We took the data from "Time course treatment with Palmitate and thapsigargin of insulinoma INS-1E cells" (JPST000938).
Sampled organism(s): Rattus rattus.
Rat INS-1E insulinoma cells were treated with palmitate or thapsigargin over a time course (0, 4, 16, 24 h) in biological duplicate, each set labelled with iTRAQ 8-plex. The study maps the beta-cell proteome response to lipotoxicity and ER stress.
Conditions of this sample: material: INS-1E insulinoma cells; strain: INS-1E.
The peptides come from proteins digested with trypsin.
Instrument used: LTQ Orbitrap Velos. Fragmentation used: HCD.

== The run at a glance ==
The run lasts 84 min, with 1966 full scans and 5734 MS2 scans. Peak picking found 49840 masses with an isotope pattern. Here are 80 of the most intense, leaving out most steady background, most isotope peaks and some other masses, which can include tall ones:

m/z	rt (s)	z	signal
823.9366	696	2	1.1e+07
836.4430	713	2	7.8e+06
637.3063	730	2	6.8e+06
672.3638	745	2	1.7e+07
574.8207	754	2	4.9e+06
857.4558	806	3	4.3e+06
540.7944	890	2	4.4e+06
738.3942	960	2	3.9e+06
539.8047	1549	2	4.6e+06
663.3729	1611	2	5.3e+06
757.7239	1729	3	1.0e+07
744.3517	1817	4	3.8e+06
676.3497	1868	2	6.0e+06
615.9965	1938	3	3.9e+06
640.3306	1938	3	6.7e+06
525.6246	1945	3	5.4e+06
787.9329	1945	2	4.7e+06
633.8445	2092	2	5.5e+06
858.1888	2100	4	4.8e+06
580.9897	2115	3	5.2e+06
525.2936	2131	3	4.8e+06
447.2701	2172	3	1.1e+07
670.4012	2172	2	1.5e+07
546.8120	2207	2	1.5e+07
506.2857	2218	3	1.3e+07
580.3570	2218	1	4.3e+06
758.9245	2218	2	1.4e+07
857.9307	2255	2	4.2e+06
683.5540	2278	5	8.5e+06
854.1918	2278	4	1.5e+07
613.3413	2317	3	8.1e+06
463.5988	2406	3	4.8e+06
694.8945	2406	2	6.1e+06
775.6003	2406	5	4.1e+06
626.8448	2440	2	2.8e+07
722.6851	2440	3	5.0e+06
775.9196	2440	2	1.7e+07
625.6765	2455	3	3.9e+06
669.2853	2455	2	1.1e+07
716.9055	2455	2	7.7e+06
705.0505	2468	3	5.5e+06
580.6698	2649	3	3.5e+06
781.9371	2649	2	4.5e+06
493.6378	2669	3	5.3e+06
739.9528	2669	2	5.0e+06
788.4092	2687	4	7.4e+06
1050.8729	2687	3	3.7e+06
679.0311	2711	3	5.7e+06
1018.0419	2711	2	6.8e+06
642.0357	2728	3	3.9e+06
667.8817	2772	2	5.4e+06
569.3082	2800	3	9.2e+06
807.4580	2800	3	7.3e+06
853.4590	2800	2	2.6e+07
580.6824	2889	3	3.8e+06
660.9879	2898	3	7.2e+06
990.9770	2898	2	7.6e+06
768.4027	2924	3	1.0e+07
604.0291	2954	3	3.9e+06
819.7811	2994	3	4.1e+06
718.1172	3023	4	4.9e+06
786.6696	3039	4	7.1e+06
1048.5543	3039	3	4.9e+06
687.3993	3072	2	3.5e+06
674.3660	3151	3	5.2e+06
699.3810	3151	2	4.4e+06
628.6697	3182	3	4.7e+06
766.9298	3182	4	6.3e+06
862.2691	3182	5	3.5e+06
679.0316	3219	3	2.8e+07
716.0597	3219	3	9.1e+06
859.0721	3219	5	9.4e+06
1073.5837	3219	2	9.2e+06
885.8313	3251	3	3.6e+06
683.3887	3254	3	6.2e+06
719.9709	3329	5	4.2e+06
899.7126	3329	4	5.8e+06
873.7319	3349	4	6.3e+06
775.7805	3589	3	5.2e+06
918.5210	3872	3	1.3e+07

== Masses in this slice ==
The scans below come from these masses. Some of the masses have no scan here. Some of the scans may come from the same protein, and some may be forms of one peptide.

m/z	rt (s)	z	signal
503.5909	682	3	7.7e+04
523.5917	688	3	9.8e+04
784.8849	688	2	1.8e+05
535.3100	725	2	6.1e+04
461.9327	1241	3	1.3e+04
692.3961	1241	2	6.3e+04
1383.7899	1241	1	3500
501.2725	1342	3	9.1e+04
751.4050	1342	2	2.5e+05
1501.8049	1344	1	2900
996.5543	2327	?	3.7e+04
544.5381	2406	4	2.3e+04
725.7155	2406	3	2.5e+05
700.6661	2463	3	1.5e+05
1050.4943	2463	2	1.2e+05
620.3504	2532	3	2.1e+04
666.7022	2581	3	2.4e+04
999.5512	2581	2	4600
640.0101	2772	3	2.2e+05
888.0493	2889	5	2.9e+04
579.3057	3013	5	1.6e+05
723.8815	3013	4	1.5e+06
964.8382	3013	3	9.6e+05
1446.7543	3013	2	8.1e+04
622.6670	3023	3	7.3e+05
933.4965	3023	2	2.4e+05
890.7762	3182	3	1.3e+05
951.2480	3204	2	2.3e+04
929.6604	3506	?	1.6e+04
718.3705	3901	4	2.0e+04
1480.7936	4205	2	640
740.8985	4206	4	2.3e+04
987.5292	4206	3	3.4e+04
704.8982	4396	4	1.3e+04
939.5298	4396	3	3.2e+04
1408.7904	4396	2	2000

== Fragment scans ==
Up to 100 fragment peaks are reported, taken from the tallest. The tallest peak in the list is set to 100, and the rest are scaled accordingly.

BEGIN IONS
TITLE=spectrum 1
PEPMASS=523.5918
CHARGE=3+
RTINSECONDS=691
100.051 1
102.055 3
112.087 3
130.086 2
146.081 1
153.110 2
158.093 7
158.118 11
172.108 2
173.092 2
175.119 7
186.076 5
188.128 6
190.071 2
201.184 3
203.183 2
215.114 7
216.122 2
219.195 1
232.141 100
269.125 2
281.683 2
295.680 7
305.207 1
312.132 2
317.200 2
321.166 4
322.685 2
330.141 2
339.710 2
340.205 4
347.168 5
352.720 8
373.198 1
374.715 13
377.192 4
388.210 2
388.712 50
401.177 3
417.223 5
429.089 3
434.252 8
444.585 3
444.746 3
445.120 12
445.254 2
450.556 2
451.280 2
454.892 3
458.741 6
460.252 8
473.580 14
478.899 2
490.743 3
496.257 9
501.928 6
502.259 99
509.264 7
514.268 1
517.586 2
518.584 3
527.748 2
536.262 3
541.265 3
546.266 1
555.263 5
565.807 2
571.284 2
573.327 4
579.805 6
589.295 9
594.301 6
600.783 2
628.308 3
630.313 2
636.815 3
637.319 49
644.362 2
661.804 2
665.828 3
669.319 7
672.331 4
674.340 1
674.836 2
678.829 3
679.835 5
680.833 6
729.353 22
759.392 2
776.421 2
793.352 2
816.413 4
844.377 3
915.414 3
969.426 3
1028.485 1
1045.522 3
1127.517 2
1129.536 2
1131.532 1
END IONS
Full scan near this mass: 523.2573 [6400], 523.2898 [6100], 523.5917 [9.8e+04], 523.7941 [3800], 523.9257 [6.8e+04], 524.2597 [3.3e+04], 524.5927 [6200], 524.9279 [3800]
Plausible peptides:
1. [+304.2054]-ERAN[+0.9840]GM[+15.9949]ELDGR (95%)
Ions assigned: 175.119 [y1] | 232.141 [y2] | 347.168 [y3] | 460.252 [y4] | 589.295 [y5] | 793.352 [y7] | 434.252 [b1] | 295.680 [b2 2+] | 776.421 [b4] | 388.712 [b4 2+] | 417.223 [b5 2+] | 490.743 [b6 2+] | 555.263 [b7 2+] | 669.319 [b9 2+] | 158.093 [y1-NH3] | 215.114 [y2-NH3] | 330.141 [y3-NH3] | 571.284 [y5-H2O] | 672.331 [y6-CH4SO] | 729.353 [y7-CH4SO] | 844.377 [y8-CH4SO] | 915.414 [y9-CH4SO] | 573.327 [b2-NH3] | 644.362 [b3-NH3] | 322.685 [b3-NH3 2+] | 759.392 [b4-NH3] | 816.413 [b5-NH3] | 1045.522 [b7-CH4SO] | 502.259 [parent-CH4SO 3+] | 517.586 [parent-H2O 3+] | 102.055 [imm. E] | 112.087 [imm. R-NH3]

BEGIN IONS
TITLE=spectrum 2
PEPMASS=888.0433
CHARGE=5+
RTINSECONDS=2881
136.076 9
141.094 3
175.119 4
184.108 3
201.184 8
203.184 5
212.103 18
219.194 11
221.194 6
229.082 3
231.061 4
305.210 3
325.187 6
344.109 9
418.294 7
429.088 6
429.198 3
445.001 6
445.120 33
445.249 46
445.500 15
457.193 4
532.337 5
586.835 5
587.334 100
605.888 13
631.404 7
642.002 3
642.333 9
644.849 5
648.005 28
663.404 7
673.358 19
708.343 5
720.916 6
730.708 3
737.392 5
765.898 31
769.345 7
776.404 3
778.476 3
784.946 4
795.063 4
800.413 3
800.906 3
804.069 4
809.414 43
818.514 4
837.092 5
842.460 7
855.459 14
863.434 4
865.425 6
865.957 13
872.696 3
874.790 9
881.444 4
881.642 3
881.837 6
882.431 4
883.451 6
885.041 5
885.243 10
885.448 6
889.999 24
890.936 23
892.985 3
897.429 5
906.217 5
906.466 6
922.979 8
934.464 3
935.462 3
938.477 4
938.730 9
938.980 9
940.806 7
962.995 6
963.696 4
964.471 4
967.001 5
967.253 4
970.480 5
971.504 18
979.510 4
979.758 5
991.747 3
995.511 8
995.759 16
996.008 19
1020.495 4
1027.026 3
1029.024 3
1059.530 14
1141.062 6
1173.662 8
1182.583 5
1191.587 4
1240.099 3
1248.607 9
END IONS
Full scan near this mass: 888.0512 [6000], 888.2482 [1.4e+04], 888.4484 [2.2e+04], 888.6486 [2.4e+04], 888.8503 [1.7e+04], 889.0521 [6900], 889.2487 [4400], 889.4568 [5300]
Plausible peptides:
1. [+304.2054]-LNVFK[+304.2054]NDQDTW[+31.9898]DYTNPNLSGQGDPGSNPNK[+304.2054]R (75%)
2. other (25%)
Ions assigned: 175.119 [y1] | 818.514 [y4] | 1173.662 [y8] | 587.334 [y8 2+] | 644.849 [y9 2+] | 673.358 [y10 2+] | 737.392 [y11 2+] | 765.898 [y12 2+] | 809.414 [y13 2+] | 865.957 [y14 2+] | 922.979 [y15 2+] | 971.504 [y16 2+] | 648.005 [y16 3+] | 418.294 [b1] | 532.337 [b2] | 631.404 [b3] | 778.476 [b4] | 605.888 [b5 2+] | 800.413 [y13-H2O 2+] | 800.906 [y13-NH3 2+] | 962.995 [y16-NH3 2+] | 1182.583 [b14-NH3 2+] | 325.187 [internal PNL] | 136.076 [imm. Y] | 305.210 [cleaved tag]

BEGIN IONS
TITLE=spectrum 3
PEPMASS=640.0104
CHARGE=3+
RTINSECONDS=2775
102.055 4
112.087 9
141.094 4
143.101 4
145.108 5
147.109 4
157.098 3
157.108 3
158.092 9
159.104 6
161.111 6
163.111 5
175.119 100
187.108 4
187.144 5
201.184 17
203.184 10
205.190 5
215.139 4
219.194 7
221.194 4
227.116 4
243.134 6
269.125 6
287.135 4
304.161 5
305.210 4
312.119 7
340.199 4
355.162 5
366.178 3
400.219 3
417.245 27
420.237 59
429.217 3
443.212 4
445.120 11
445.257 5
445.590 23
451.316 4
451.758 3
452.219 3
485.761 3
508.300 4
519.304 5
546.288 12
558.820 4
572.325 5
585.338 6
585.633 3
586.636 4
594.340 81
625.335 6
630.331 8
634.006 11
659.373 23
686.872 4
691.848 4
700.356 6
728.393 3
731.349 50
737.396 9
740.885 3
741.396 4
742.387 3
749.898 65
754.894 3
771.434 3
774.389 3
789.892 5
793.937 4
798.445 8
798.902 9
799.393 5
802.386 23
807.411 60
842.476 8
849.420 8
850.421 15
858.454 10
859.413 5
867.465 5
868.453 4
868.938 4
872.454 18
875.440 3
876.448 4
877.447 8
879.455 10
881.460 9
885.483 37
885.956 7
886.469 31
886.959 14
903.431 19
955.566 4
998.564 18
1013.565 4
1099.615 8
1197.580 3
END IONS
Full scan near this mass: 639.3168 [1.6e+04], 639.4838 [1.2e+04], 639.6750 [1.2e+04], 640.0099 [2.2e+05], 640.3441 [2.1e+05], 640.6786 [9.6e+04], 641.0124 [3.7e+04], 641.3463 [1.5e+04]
Plausible peptides:
1. [+304.2054]-DVDD[-18.0106]ATLSRLELER (45%)
2. [+304.2054]-DVD[-18.0106]DATLSRLELER (45%)
Too few site-determining ions to place the modification firmly.
Ions assigned under the best match: 175.119 [y1] | 304.161 [y2] | 417.245 [y3] | 546.288 [y4] | 659.373 [y5] | 451.758 [y7 2+] | 508.300 [y8 2+] | 558.820 [y9 2+] | 594.340 [y10 2+] | 700.356 [y12 2+] | 749.898 [y13 2+] | 420.237 [b1] | 519.304 [b2] | 731.349 [b4] | 802.386 [b5] | 903.431 [b6] | 630.331 [b9 2+] | 686.872 [b10 2+] | 872.454 [b13 2+] | 157.108 [y1-H2O] | 158.092 [y1-NH3] | 287.135 [y2-NH3] | 400.219 [y3-NH3] | 798.445 [y6-NH3] | 885.483 [y7-NH3] | 998.564 [y8-NH3] | 1099.615 [y9-NH3] | 585.338 [y10-H2O 2+] | 691.848 [y12-NH3 2+] | 740.885 [y13-H2O 2+] | 742.387 [b11-H2O 2+] | 774.389 [a5] | 875.440 [a6] | 634.006 [parent-H2O 3+] | 187.144 [internal TL-CO] | 215.139 [internal TL] | 243.134 [internal LE] | 312.119 [internal VDD[-18.0106]] | 102.055 [imm. E] | 112.087 [imm. R-NH3] | 305.210 [cleaved tag] | 741.396 [y13-H2O 2+ M+1]

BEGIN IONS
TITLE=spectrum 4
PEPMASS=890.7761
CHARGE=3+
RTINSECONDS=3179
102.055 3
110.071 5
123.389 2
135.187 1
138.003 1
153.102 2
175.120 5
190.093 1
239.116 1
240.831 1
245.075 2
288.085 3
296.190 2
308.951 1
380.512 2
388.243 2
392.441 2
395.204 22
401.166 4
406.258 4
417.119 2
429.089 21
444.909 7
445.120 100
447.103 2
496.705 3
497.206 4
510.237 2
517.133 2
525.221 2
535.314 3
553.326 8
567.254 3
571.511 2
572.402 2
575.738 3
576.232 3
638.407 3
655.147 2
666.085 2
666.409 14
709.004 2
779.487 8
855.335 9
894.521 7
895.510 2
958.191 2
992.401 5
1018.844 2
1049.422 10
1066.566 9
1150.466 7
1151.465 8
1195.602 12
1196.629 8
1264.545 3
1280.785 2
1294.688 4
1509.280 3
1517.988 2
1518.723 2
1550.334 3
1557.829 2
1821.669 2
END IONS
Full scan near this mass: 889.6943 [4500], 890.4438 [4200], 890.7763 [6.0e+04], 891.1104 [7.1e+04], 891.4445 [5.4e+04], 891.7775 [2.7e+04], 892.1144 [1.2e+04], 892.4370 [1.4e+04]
Plausible peptides:
1. [+304.2054]-TFLLDGDEVIITGHC[+57.0215]QGDGYR (99%)
Ions assigned: 175.120 [y1] | 395.204 [y3] | 510.237 [y4] | 567.254 [y5] | 855.335 [y7] | 992.401 [y8] | 496.705 [y8 2+] | 1049.422 [y9] | 525.221 [y9 2+] | 1150.466 [y10] | 575.738 [y10 2+] | 406.258 [b1] | 553.326 [b2] | 666.409 [b3] | 779.487 [b4] | 894.521 [b5] | 1066.566 [b7] | 1195.602 [b8] | 1294.688 [b9] | 535.314 [b2-H2O] | 638.407 [a3] | 288.085 [internal DGD] | 401.166 [internal LDGD] | 417.119 [internal DGDE] | 102.055 [imm. E] | 110.071 [imm. H] | 497.206 [y8 2+ M+1] | 576.232 [y10 2+ M+1] | 895.510 [b5 M+1] | 1151.465 [y10 M+1]

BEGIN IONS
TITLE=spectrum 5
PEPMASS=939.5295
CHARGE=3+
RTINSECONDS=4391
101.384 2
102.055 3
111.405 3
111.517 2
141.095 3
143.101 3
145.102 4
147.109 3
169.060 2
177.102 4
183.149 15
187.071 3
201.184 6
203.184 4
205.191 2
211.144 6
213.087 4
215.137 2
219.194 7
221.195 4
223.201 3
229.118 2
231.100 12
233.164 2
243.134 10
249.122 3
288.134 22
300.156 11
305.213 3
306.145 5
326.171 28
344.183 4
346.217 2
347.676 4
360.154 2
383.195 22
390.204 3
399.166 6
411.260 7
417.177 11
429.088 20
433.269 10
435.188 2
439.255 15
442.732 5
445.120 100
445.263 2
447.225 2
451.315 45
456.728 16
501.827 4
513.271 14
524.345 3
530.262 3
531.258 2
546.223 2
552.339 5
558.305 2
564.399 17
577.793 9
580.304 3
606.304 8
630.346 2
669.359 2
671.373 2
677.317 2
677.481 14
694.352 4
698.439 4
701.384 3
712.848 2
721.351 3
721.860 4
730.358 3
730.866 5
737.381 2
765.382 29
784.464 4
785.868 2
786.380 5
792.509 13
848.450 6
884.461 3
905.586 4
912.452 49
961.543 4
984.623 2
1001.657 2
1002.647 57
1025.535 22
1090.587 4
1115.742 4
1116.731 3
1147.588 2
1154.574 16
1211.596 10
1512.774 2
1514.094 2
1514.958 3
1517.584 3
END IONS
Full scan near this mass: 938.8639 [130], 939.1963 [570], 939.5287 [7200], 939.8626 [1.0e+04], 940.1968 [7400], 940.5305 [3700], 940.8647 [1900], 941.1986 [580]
Plausible peptides:
1. [+304.2054]-QM[+15.9949]NAFLEGFTELLPIDLIK[+304.2054] (99%)
Ions assigned: 451.315 [y1] | 564.399 [y2] | 677.481 [y3] | 792.509 [y4] | 905.586 [y5] | 1002.647 [y6] | 501.827 [y6 2+] | 433.269 [b1] | 580.304 [b2] | 694.352 [b3] | 765.382 [b4] | 912.452 [b5] | 1025.535 [b6] | 1154.574 [b7] | 1211.596 [b8] | 630.346 [b3-CH4SO] | 677.317 [b3-NH3] | 701.384 [b4-CH4SO] | 848.450 [b5-CH4SO] | 961.543 [b6-CH4SO] | 1090.587 [b7-CH4SO] | 1147.588 [b8-CH4SO] | 737.381 [a4] | 884.461 [a5] | 288.134 [internal GFT-H2O] | 300.156 [internal LEG] | 306.145 [internal GFT] | 326.171 [internal PID] | 344.183 [internal TEL] | 390.204 [internal FLE] | 435.188 [internal EGFT] | 439.255 [internal LPID] | 447.225 [internal FLEG] | 552.339 [internal PIDLI] | 102.055 [imm. E] | 305.213 [cleaved tag]

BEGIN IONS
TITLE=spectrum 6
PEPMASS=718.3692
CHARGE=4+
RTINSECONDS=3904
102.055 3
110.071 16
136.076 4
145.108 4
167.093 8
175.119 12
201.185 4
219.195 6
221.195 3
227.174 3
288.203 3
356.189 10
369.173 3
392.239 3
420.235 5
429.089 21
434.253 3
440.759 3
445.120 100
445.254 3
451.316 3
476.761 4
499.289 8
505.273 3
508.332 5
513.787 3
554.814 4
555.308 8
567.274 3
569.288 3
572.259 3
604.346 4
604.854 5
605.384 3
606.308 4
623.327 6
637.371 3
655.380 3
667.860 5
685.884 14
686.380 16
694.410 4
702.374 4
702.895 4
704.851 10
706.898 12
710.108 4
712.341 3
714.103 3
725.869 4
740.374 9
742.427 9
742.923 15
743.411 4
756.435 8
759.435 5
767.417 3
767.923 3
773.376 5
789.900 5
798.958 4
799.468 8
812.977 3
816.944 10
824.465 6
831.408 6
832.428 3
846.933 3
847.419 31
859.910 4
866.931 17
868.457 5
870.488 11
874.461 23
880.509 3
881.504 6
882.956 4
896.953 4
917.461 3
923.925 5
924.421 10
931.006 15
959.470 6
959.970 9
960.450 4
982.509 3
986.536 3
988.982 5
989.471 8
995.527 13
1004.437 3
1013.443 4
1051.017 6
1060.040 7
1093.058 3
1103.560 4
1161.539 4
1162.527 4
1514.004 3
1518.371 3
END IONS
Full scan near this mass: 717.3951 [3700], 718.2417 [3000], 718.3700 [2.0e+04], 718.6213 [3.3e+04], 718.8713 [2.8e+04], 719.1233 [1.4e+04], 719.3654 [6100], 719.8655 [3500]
Plausible peptides: unassigned

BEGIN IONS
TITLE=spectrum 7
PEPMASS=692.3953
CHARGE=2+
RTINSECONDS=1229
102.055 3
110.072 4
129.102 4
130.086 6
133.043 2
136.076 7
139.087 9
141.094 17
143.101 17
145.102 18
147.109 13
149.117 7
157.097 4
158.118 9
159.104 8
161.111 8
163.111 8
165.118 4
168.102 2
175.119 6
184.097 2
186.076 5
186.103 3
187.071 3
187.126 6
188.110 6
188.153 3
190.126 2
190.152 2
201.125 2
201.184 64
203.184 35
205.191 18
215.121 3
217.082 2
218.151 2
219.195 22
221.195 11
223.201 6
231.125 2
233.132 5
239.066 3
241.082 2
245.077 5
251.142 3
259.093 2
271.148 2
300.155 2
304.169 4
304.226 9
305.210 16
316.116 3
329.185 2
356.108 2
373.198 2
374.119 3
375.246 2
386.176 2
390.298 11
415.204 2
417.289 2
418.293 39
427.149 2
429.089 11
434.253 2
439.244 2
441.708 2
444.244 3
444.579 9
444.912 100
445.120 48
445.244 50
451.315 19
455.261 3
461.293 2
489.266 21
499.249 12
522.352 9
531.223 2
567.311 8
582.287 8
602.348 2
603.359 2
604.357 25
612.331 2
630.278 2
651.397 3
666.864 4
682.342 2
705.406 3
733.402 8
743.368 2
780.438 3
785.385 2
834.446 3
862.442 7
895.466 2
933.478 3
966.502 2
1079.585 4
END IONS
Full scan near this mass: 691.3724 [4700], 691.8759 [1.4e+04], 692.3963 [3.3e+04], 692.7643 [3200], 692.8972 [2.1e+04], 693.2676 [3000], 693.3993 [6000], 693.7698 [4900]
Plausible peptides:
1. [+304.2054]-IADEEAK[+304.2054] (90%)
Ions assigned: 451.315 [y1] | 522.352 [y2] | 651.397 [y3] | 780.438 [y4] | 895.466 [y5] | 966.502 [y6] | 418.293 [b1] | 604.357 [b3] | 733.402 [b4] | 862.442 [b5] | 933.478 [b6] | 390.298 [a1] | 705.406 [a4] | 834.446 [a5] | 102.055 [imm. E] | 305.210 [cleaved tag]

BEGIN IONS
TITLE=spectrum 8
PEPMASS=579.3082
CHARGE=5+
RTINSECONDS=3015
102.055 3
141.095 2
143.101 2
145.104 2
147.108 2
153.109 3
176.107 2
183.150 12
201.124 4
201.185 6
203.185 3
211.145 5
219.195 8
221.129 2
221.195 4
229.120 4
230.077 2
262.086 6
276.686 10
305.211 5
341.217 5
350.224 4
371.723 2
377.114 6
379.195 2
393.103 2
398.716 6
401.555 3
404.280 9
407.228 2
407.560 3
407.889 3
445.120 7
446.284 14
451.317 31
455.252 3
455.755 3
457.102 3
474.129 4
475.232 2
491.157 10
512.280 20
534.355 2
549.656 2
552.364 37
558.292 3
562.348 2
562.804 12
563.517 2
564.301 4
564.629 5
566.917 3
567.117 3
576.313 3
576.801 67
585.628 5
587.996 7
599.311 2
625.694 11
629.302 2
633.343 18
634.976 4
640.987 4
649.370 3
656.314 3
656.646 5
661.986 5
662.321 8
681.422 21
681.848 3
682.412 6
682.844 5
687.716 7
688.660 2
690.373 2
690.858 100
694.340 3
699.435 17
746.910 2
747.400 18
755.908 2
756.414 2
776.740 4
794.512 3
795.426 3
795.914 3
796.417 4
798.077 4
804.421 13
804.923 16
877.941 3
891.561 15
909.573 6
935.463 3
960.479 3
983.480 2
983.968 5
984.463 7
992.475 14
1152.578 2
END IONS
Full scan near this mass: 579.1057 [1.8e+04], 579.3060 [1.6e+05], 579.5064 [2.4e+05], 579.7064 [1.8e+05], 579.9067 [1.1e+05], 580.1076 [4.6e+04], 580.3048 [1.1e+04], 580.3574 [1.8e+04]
Plausible peptides:
1. [+304.2054]-GYRDINEIDINM[+15.9949]NDPLFTK[+304.2054] (99%)
Ions assigned: 451.317 [y1] | 552.364 [y2] | 276.686 [y2 2+] | 699.435 [y3] | 350.224 [y3 2+] | 909.573 [y5] | 796.417 [b4] | 398.716 [b4 2+] | 512.280 [b6 2+] | 576.801 [b7 2+] | 633.343 [b8 2+] | 690.858 [b9 2+] | 747.400 [b10 2+] | 804.421 [b11 2+] | 877.941 [b12 2+] | 992.475 [b14 2+] | 534.355 [y2-H2O] | 681.422 [y3-H2O] | 682.412 [y3-NH3] | 341.217 [y3-H2O 2+] | 794.512 [y4-H2O] | 891.561 [y5-H2O] | 446.284 [y5-H2O 2+] | 681.848 [b9-H2O 2+] | 795.914 [b11-NH3 2+] | 983.968 [b14-NH3 2+] | 183.150 [internal PL-CO] | 201.124 [internal DI-CO] | 211.145 [internal PL] | 229.120 [internal DI] | 230.077 [internal ND] | 262.086 [internal NM[+15.9949]] | 377.114 [internal M[+15.9949]ND] | 491.157 [internal NM[+15.9949]ND] | 102.055 [imm. E] | 305.211 [cleaved tag] | 804.923 [b11 2+ M+1] | 984.463 [b14-NH3 2+ M+1]

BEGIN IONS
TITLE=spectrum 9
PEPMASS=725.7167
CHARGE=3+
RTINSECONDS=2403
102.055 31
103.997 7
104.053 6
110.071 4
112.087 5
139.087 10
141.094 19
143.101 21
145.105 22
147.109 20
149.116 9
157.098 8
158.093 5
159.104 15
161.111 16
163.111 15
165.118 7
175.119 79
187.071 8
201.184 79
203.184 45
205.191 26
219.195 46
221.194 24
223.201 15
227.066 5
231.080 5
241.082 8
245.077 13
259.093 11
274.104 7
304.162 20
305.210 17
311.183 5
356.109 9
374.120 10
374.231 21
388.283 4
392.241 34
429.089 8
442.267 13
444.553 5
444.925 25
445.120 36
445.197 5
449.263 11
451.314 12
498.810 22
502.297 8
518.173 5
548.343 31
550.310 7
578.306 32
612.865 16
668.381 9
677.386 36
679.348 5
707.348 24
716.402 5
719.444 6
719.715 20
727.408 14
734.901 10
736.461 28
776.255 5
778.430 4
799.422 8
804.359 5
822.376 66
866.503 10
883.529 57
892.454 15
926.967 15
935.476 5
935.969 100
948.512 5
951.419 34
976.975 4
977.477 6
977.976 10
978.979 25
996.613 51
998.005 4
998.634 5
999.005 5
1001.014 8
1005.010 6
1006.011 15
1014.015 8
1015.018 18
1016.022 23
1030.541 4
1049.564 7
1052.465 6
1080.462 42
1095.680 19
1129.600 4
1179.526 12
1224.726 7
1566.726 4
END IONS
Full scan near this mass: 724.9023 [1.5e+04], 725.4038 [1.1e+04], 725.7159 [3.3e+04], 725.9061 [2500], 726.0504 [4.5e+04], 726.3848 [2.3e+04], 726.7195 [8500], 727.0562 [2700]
Plausible peptides:
1. [+304.2054]-SGEEDEEVLFK[+304.2054]ER (99%)
Ions assigned: 175.119 [y1] | 304.162 [y2] | 736.461 [y3] | 883.529 [y4] | 442.267 [y4 2+] | 996.613 [y5] | 498.810 [y5 2+] | 1095.680 [y6] | 548.343 [y6 2+] | 1224.726 [y7] | 612.865 [y7 2+] | 677.386 [y8 2+] | 734.901 [y9 2+] | 799.422 [y10 2+] | 892.454 [y12 2+] | 392.241 [b1] | 449.263 [b2] | 578.306 [b3] | 707.348 [b4] | 822.376 [b5] | 951.419 [b6] | 1080.462 [b7] | 1179.526 [b8] | 1001.014 [b12 2+] | 158.093 [y1-NH3] | 866.503 [y4-NH3] | 668.381 [y8-H2O 2+] | 804.359 [b5-H2O] | 550.310 [a3] | 679.348 [a4] | 1052.465 [a7] | 719.715 [parent-H2O 3+] | 187.071 [internal GE] | 227.066 [internal ED-H2O] | 241.082 [internal EE-H2O] | 245.077 [internal ED] | 259.093 [internal EE] | 356.109 [internal EED-H2O] | 374.120 [internal EED] | 102.055 [imm. E] | 112.087 [imm. R-NH3] | 305.210 [cleaved tag]

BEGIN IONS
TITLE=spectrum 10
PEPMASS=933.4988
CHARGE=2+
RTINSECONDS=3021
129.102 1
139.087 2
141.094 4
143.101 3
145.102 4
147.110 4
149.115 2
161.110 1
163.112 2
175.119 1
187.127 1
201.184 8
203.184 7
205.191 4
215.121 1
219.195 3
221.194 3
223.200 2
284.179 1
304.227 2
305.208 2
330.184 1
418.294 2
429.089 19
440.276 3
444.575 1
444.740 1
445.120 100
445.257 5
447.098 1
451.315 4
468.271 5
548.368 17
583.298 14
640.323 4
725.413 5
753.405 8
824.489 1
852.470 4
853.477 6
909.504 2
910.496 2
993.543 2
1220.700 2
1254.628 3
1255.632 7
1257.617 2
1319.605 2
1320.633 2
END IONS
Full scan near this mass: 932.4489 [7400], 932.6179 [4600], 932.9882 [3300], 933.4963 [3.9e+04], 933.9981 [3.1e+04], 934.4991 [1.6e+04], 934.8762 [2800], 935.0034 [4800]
Plausible peptides:
1. [+304.2054]-YDGLVGM[+15.9949]FDPK[+304.2054] (99%)
Ions assigned: 451.315 [y1] | 548.368 [y2] | 468.271 [b1] | 583.298 [b2] | 640.323 [b3] | 753.405 [b4] | 852.470 [b5] | 1254.628 [b9-CH4SO] | 440.276 [a1] | 725.413 [a4] | 305.208 [cleaved tag]

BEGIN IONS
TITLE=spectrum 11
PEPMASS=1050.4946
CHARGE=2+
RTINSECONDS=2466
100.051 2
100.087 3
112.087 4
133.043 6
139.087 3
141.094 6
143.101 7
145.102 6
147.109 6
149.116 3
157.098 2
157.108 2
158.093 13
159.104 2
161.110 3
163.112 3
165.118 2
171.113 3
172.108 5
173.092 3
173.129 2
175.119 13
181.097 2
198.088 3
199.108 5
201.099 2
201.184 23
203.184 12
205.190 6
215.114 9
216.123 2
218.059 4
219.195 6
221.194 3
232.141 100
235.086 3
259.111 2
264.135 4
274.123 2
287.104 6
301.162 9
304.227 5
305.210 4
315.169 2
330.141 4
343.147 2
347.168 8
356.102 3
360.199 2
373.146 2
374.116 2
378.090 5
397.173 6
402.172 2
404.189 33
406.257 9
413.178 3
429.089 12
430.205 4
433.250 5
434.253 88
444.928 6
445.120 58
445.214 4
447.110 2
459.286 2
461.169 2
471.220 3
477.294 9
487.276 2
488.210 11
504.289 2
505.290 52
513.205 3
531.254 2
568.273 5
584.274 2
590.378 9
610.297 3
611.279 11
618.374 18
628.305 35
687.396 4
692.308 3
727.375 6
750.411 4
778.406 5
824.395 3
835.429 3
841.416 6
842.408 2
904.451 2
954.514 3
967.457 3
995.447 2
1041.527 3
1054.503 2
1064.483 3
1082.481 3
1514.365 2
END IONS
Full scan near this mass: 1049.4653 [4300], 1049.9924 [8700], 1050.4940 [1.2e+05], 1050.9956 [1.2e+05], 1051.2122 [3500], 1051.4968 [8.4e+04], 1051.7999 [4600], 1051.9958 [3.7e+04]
Plausible peptides:
1. [+304.2054]-EALC[+57.0215]GC[+57.0215]SINVPTM[+15.9949]DGR (99%)
Ions assigned: 175.119 [y1] | 232.141 [y2] | 347.168 [y3] | 692.308 [y6] | 434.253 [b1] | 505.290 [b2] | 618.374 [b3] | 778.406 [b4] | 835.429 [b5] | 995.447 [b6] | 1082.481 [b7] | 157.108 [y1-H2O] | 158.093 [y1-NH3] | 215.114 [y2-NH3] | 330.141 [y3-NH3] | 430.205 [y4-CH4SO] | 531.254 [y5-CH4SO] | 628.305 [y6-CH4SO] | 727.375 [y7-CH4SO] | 841.416 [y8-CH4SO] | 1041.527 [y10-CH4SO] | 487.276 [b2-H2O] | 1064.483 [b7-H2O] | 406.257 [a1] | 477.294 [a2] | 590.378 [a3] | 750.411 [a4] | 967.457 [a6] | 1054.503 [a7] | 171.113 [internal PT-CO] | 181.097 [internal PT-H2O] | 199.108 [internal PT] | 218.059 [internal C[+57.0215]G] | 274.123 [internal LC[+57.0215]] | 315.169 [internal SIN] | 378.090 [internal C[+57.0215]GC[+57.0215]] | 445.214 [internal VPTM[+15.9949]] | 461.169 [internal PTM[+15.9949]D] | 112.087 [imm. R-NH3] | 133.043 [imm. C(cam)] | 305.210 [cleaved tag] | 842.408 [y8-CH4SO M+1]

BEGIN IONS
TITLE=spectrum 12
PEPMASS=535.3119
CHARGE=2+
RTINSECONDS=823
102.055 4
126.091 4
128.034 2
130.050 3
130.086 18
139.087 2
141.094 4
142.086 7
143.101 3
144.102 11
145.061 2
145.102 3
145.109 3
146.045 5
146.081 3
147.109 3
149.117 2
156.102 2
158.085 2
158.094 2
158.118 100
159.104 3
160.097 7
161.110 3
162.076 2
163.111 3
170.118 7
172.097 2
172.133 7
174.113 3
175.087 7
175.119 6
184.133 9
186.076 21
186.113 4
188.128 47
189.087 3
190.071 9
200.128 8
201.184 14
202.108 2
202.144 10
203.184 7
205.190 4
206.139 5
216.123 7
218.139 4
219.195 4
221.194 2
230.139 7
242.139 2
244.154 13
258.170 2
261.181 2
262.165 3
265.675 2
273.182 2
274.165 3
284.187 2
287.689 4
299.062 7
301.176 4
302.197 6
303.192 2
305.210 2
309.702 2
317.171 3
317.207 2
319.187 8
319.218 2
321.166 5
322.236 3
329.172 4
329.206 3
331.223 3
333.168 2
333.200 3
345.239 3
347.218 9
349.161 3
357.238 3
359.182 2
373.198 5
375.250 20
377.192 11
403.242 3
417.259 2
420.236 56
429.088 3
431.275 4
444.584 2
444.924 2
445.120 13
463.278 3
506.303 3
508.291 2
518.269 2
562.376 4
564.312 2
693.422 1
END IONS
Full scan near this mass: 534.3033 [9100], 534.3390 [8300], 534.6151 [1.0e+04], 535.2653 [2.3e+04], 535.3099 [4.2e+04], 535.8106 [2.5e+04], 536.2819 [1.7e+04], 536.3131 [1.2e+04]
Plausible peptides:
1. [+42.0106]-AVYSVGK[+304.2054] (60%)
2. other (40%)
Ions assigned: 420.236 [y5-H2O 2+] | 305.210 [cleaved tag]

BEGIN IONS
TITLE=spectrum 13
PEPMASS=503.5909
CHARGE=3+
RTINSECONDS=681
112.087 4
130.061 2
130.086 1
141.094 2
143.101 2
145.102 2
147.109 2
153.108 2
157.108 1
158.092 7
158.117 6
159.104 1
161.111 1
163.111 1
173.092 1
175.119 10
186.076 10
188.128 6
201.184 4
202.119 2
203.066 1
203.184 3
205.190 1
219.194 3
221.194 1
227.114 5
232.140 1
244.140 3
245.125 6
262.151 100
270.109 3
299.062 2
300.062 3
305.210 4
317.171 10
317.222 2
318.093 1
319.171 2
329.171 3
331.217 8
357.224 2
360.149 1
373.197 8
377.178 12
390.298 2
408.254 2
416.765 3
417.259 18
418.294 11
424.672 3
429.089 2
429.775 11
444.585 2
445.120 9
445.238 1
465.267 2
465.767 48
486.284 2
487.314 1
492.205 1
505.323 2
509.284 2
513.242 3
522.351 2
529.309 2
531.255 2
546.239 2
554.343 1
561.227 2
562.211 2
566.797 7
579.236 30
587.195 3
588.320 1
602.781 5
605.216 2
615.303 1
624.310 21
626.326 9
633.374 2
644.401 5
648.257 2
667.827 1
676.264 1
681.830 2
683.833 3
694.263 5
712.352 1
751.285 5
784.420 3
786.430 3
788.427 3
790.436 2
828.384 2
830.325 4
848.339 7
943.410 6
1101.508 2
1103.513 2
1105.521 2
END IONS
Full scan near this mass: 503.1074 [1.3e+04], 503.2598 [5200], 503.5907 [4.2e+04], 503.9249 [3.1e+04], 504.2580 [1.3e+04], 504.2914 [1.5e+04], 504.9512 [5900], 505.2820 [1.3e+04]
Plausible peptides:
1. [+304.2054]-ISRPGDSDDSR (99%)
Ions assigned: 175.119 [y1] | 262.151 [y2] | 377.178 [y3] | 492.205 [y4] | 579.236 [y5] | 694.263 [y6] | 751.285 [y7] | 848.339 [y8] | 424.672 [y8 2+] | 546.239 [y10 2+] | 418.294 [b1] | 505.323 [b2] | 331.217 [b3 2+] | 408.254 [b5 2+] | 465.767 [b6 2+] | 509.284 [b7 2+] | 566.797 [b8 2+] | 624.310 [b9 2+] | 667.827 [b10 2+] | 157.108 [y1-H2O] | 158.092 [y1-NH3] | 244.140 [y2-H2O] | 245.125 [y2-NH3] | 360.149 [y3-NH3] | 561.227 [y5-H2O] | 562.211 [y5-NH3] | 830.325 [y8-H2O] | 487.314 [b2-H2O] | 644.401 [b3-NH3] | 615.303 [b9-H2O 2+] | 390.298 [a1] | 203.066 [internal DS] | 270.109 [internal PGD] | 318.093 [internal DSD] | 587.195 [internal PGDSDD] | 112.087 [imm. R-NH3] | 305.210 [cleaved tag]

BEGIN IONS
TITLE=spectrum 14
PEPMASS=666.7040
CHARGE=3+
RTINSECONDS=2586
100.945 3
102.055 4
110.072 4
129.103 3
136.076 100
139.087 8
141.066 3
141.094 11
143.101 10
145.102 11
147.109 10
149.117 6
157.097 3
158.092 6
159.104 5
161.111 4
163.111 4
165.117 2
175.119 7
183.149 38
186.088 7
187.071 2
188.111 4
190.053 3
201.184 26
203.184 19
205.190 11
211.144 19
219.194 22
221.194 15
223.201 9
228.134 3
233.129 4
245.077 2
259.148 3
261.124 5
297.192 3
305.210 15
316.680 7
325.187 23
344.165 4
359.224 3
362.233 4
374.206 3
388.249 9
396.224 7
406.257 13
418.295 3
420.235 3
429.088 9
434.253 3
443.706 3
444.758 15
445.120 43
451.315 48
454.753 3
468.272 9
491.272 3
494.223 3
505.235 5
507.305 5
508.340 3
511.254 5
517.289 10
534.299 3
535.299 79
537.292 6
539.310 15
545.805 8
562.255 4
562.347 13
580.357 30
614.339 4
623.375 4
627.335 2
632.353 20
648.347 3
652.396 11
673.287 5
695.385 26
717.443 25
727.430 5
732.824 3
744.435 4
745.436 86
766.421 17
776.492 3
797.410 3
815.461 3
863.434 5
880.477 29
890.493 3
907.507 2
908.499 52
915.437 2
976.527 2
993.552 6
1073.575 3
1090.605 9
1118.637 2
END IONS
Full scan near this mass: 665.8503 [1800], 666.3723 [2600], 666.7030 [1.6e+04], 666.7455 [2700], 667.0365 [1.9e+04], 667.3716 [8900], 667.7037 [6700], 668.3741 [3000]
Plausible peptides:
1. [+304.2054]-TEPIYPLNADEK[+304.2054] (99%)
Ions assigned: 451.315 [y1] | 580.357 [y2] | 695.385 [y3] | 766.421 [y4] | 993.552 [y6] | 1090.605 [y7] | 545.805 [y7 2+] | 627.335 [y8 2+] | 406.257 [b1] | 535.299 [b2] | 632.353 [b3] | 745.436 [b4] | 908.499 [b5] | 1118.637 [b7] | 562.347 [y2-H2O] | 863.434 [y5-NH3] | 976.527 [y6-NH3] | 1073.575 [y7-NH3] | 537.292 [y7-NH3 2+] | 517.289 [b2-H2O] | 614.339 [b3-H2O] | 727.430 [b4-H2O] | 890.493 [b5-H2O] | 507.305 [a2] | 717.443 [a4] | 158.092 [internal NA-CO] | 183.149 [internal PI-CO] | 186.088 [internal NA] | 187.071 [internal AD] | 211.144 [internal PI] | 228.134 [internal LN] | 233.129 [internal YP-CO] | 245.077 [internal DE] | 261.124 [internal YP] | 325.187 [internal PLN] | 374.206 [internal PIY] | 396.224 [internal PLNA] | 511.254 [internal PLNAD] | 102.055 [imm. E] | 136.076 [imm. Y] | 305.210 [cleaved tag]

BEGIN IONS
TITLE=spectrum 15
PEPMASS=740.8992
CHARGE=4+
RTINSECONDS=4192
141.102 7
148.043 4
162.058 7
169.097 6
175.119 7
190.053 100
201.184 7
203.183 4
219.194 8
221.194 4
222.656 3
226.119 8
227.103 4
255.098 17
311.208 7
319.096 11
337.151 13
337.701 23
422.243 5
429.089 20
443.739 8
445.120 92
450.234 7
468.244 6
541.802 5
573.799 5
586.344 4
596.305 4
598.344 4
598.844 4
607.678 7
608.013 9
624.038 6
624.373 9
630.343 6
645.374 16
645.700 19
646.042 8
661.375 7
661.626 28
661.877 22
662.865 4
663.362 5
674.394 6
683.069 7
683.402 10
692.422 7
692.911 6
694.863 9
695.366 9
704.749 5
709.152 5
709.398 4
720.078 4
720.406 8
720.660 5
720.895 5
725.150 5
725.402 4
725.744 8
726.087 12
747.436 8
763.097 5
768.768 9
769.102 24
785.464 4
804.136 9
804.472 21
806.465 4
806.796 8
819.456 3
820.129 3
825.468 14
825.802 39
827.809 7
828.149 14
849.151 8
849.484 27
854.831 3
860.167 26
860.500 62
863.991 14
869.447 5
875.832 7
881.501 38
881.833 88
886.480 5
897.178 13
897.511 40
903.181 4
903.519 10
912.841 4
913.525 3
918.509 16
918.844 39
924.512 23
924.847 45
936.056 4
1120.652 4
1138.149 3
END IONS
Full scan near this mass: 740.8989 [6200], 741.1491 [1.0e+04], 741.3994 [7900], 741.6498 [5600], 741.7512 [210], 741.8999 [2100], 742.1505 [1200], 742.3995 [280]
Plausible peptides:
1. [+42.0106]-M[+15.9949]EPAGLEQILK[+304.2054]ELLM[+15.9949]PDTERIR (99%)
Ions assigned: 175.119 [y1] | 222.656 [y3 2+] | 674.394 [y5] | 337.701 [y5 2+] | 886.480 [y7] | 443.739 [y7 2+] | 573.799 [y9 2+] | 630.343 [y10 2+] | 694.863 [y11 2+] | 607.678 [y12 3+] | 645.374 [y13 3+] | 683.069 [y14 3+] | 768.768 [y16 3+] | 806.465 [y17 3+] | 825.468 [y18 3+] | 849.151 [y19 3+] | 881.501 [y20 3+] | 661.375 [y20 4+] | 924.512 [y21 3+] | 190.053 [b1] | 319.096 [b2] | 869.447 [y7-NH3] | 541.802 [y9-CH4SO 2+] | 598.344 [y10-CH4SO 2+] | 662.865 [y11-CH4SO 2+] | 255.098 [b2-CH4SO] | 162.058 [a1] | 226.119 [internal PAG] | 468.244 [internal PAGLE] | 596.305 [internal PAGLEQ] | 598.844 [y10-CH4SO 2+ M+1] | 608.013 [y12 3+ M+1] | 645.700 [y13 3+ M+1] | 646.042 [y13 3+ M+2] | 663.362 [y11-CH4SO 2+ M+1] | 683.402 [y14 3+ M+1] | 695.366 [y11 2+ M+1] | 769.102 [y16 3+ M+1] | 806.796 [y17 3+ M+1] | 825.802 [y18 3+ M+1] | 881.833 [y20 3+ M+1] | 924.847 [y21 3+ M+1]

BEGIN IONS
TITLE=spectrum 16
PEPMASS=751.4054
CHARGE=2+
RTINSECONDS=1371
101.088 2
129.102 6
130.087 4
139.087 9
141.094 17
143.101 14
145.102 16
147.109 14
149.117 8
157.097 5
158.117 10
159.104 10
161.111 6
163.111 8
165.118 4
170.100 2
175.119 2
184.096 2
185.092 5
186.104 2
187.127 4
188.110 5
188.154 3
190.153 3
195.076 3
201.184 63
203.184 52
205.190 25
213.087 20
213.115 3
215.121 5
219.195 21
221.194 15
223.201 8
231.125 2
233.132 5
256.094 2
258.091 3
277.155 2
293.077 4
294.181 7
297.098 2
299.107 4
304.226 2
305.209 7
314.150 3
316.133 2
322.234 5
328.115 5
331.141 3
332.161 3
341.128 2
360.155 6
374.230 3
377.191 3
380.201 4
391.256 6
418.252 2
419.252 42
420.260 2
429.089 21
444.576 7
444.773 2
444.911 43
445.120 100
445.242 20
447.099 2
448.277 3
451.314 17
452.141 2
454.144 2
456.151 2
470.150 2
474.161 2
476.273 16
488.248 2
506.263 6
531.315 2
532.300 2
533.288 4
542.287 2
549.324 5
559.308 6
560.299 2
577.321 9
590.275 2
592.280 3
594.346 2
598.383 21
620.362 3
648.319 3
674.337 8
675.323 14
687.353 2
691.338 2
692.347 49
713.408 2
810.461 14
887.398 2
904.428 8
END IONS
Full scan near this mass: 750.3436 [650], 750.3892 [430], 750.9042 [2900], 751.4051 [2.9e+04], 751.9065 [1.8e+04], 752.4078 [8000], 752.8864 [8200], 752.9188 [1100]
Plausible peptides:
1. [+304.2054]-NGTDPDFK[+304.2054] (99%)
Ions assigned: 451.314 [y1] | 598.383 [y2] | 713.408 [y3] | 810.461 [y4] | 542.287 [y7 2+] | 419.252 [b1] | 476.273 [b2] | 577.321 [b3] | 692.347 [b4] | 904.428 [b6] | 559.308 [b3-H2O] | 560.299 [b3-NH3] | 674.337 [b4-H2O] | 675.323 [b4-NH3] | 887.398 [b6-NH3] | 391.256 [a1] | 448.277 [a2] | 549.324 [a3] | 328.115 [internal DPD] | 360.155 [internal PDF] | 305.209 [cleaved tag] | 420.260 [b1 M+1]

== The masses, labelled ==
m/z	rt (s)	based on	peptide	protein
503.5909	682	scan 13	[+304.2054]-ISRPGDSDDSR	Hnrnpl
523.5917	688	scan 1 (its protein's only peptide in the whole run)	[+304.2054]-ERAN[+0.9840]GM[+15.9949]ELDGR	Tra2b (rests on one peptide)
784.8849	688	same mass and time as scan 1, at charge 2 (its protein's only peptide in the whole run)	[+304.2054]-ERAN[+0.9840]GM[+15.9949]ELDGR	Tra2b (rests on one peptide)
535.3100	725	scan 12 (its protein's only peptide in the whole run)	[+42.0106]-AVYSVGK[+304.2054] (uncertain)	Nkpd1, if the peptide is right (rests on one peptide)
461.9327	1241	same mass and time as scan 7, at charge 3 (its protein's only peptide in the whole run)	[+304.2054]-IADEEAK[+304.2054]	Wdr35 (rests on one peptide)
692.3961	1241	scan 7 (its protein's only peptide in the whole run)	[+304.2054]-IADEEAK[+304.2054]	Wdr35 (rests on one peptide)
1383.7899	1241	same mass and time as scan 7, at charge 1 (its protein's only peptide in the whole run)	[+304.2054]-IADEEAK[+304.2054]	Wdr35 (rests on one peptide)
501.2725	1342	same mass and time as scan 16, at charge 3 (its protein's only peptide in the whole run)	[+304.2054]-NGTDPDFK[+304.2054]	Diaph1 (rests on one peptide)
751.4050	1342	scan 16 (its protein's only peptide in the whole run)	[+304.2054]-NGTDPDFK[+304.2054]	Diaph1 (rests on one peptide)
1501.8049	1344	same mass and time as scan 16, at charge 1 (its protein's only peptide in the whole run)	[+304.2054]-NGTDPDFK[+304.2054]	Diaph1 (rests on one peptide)
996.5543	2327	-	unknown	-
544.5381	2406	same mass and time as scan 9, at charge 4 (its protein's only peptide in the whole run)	[+304.2054]-SGEEDEEVLFK[+304.2054]ER	Ranbp2 (rests on one peptide)
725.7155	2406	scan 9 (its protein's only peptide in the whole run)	[+304.2054]-SGEEDEEVLFK[+304.2054]ER	Ranbp2 (rests on one peptide)
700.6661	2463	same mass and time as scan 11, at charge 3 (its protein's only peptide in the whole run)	[+304.2054]-EALC[+57.0215]GC[+57.0215]SINVPTM[+15.9949]DGR	Dnajb4 (rests on one peptide)
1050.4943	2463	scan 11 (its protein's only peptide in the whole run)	[+304.2054]-EALC[+57.0215]GC[+57.0215]SINVPTM[+15.9949]DGR	Dnajb4 (rests on one peptide)
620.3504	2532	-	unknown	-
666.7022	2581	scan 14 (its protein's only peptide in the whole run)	[+304.2054]-TEPIYPLNADEK[+304.2054]	Cwf19l2 (rests on one peptide)
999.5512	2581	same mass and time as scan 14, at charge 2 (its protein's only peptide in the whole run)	[+304.2054]-TEPIYPLNADEK[+304.2054]	Cwf19l2 (rests on one peptide)
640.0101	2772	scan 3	[+304.2054]-DVDD[-18.0106]ATLSRLELER (site uncertain)	Prph
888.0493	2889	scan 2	[+304.2054]-LNVFK[+304.2054]NDQDTW[+31.9898]DYTNPNLSGQGDPGSNPNK[+304.2054]R (uncertain)	Hnrnpl, if the peptide is right
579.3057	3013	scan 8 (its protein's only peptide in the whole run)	[+304.2054]-GYRDINEIDINM[+15.9949]NDPLFTK[+304.2054]	Pcsk2 (rests on one peptide)
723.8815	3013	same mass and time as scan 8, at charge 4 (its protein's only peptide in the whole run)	[+304.2054]-GYRDINEIDINM[+15.9949]NDPLFTK[+304.2054]	Pcsk2 (rests on one peptide)
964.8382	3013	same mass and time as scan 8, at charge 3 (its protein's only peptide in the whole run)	[+304.2054]-GYRDINEIDINM[+15.9949]NDPLFTK[+304.2054]	Pcsk2 (rests on one peptide)
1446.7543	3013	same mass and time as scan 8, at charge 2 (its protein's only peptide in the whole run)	[+304.2054]-GYRDINEIDINM[+15.9949]NDPLFTK[+304.2054]	Pcsk2 (rests on one peptide)
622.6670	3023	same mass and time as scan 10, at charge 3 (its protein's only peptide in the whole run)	[+304.2054]-YDGLVGM[+15.9949]FDPK[+304.2054]	Hars1 (rests on one peptide)
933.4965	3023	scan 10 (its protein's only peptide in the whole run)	[+304.2054]-YDGLVGM[+15.9949]FDPK[+304.2054]	Hars1 (rests on one peptide)
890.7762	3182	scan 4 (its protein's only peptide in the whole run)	[+304.2054]-TFLLDGDEVIITGHC[+57.0215]QGDGYR	Fah (rests on one peptide)
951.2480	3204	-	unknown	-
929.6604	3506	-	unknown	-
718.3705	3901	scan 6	unknown	-
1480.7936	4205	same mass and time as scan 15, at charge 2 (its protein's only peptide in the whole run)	[+42.0106]-M[+15.9949]EPAGLEQILK[+304.2054]ELLM[+15.9949]PDTERIR	Ipo4 (rests on one peptide)
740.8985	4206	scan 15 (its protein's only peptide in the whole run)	[+42.0106]-M[+15.9949]EPAGLEQILK[+304.2054]ELLM[+15.9949]PDTERIR	Ipo4 (rests on one peptide)
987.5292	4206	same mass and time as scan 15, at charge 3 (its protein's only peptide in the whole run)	[+42.0106]-M[+15.9949]EPAGLEQILK[+304.2054]ELLM[+15.9949]PDTERIR	Ipo4 (rests on one peptide)
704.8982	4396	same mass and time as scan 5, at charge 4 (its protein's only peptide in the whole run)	[+304.2054]-QM[+15.9949]NAFLEGFTELLPIDLIK[+304.2054]	Nedd4l (rests on one peptide)
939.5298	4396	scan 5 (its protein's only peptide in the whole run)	[+304.2054]-QM[+15.9949]NAFLEGFTELLPIDLIK[+304.2054]	Nedd4l (rests on one peptide)
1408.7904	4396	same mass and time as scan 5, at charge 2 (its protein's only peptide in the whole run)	[+304.2054]-QM[+15.9949]NAFLEGFTELLPIDLIK[+304.2054]	Nedd4l (rests on one peptide)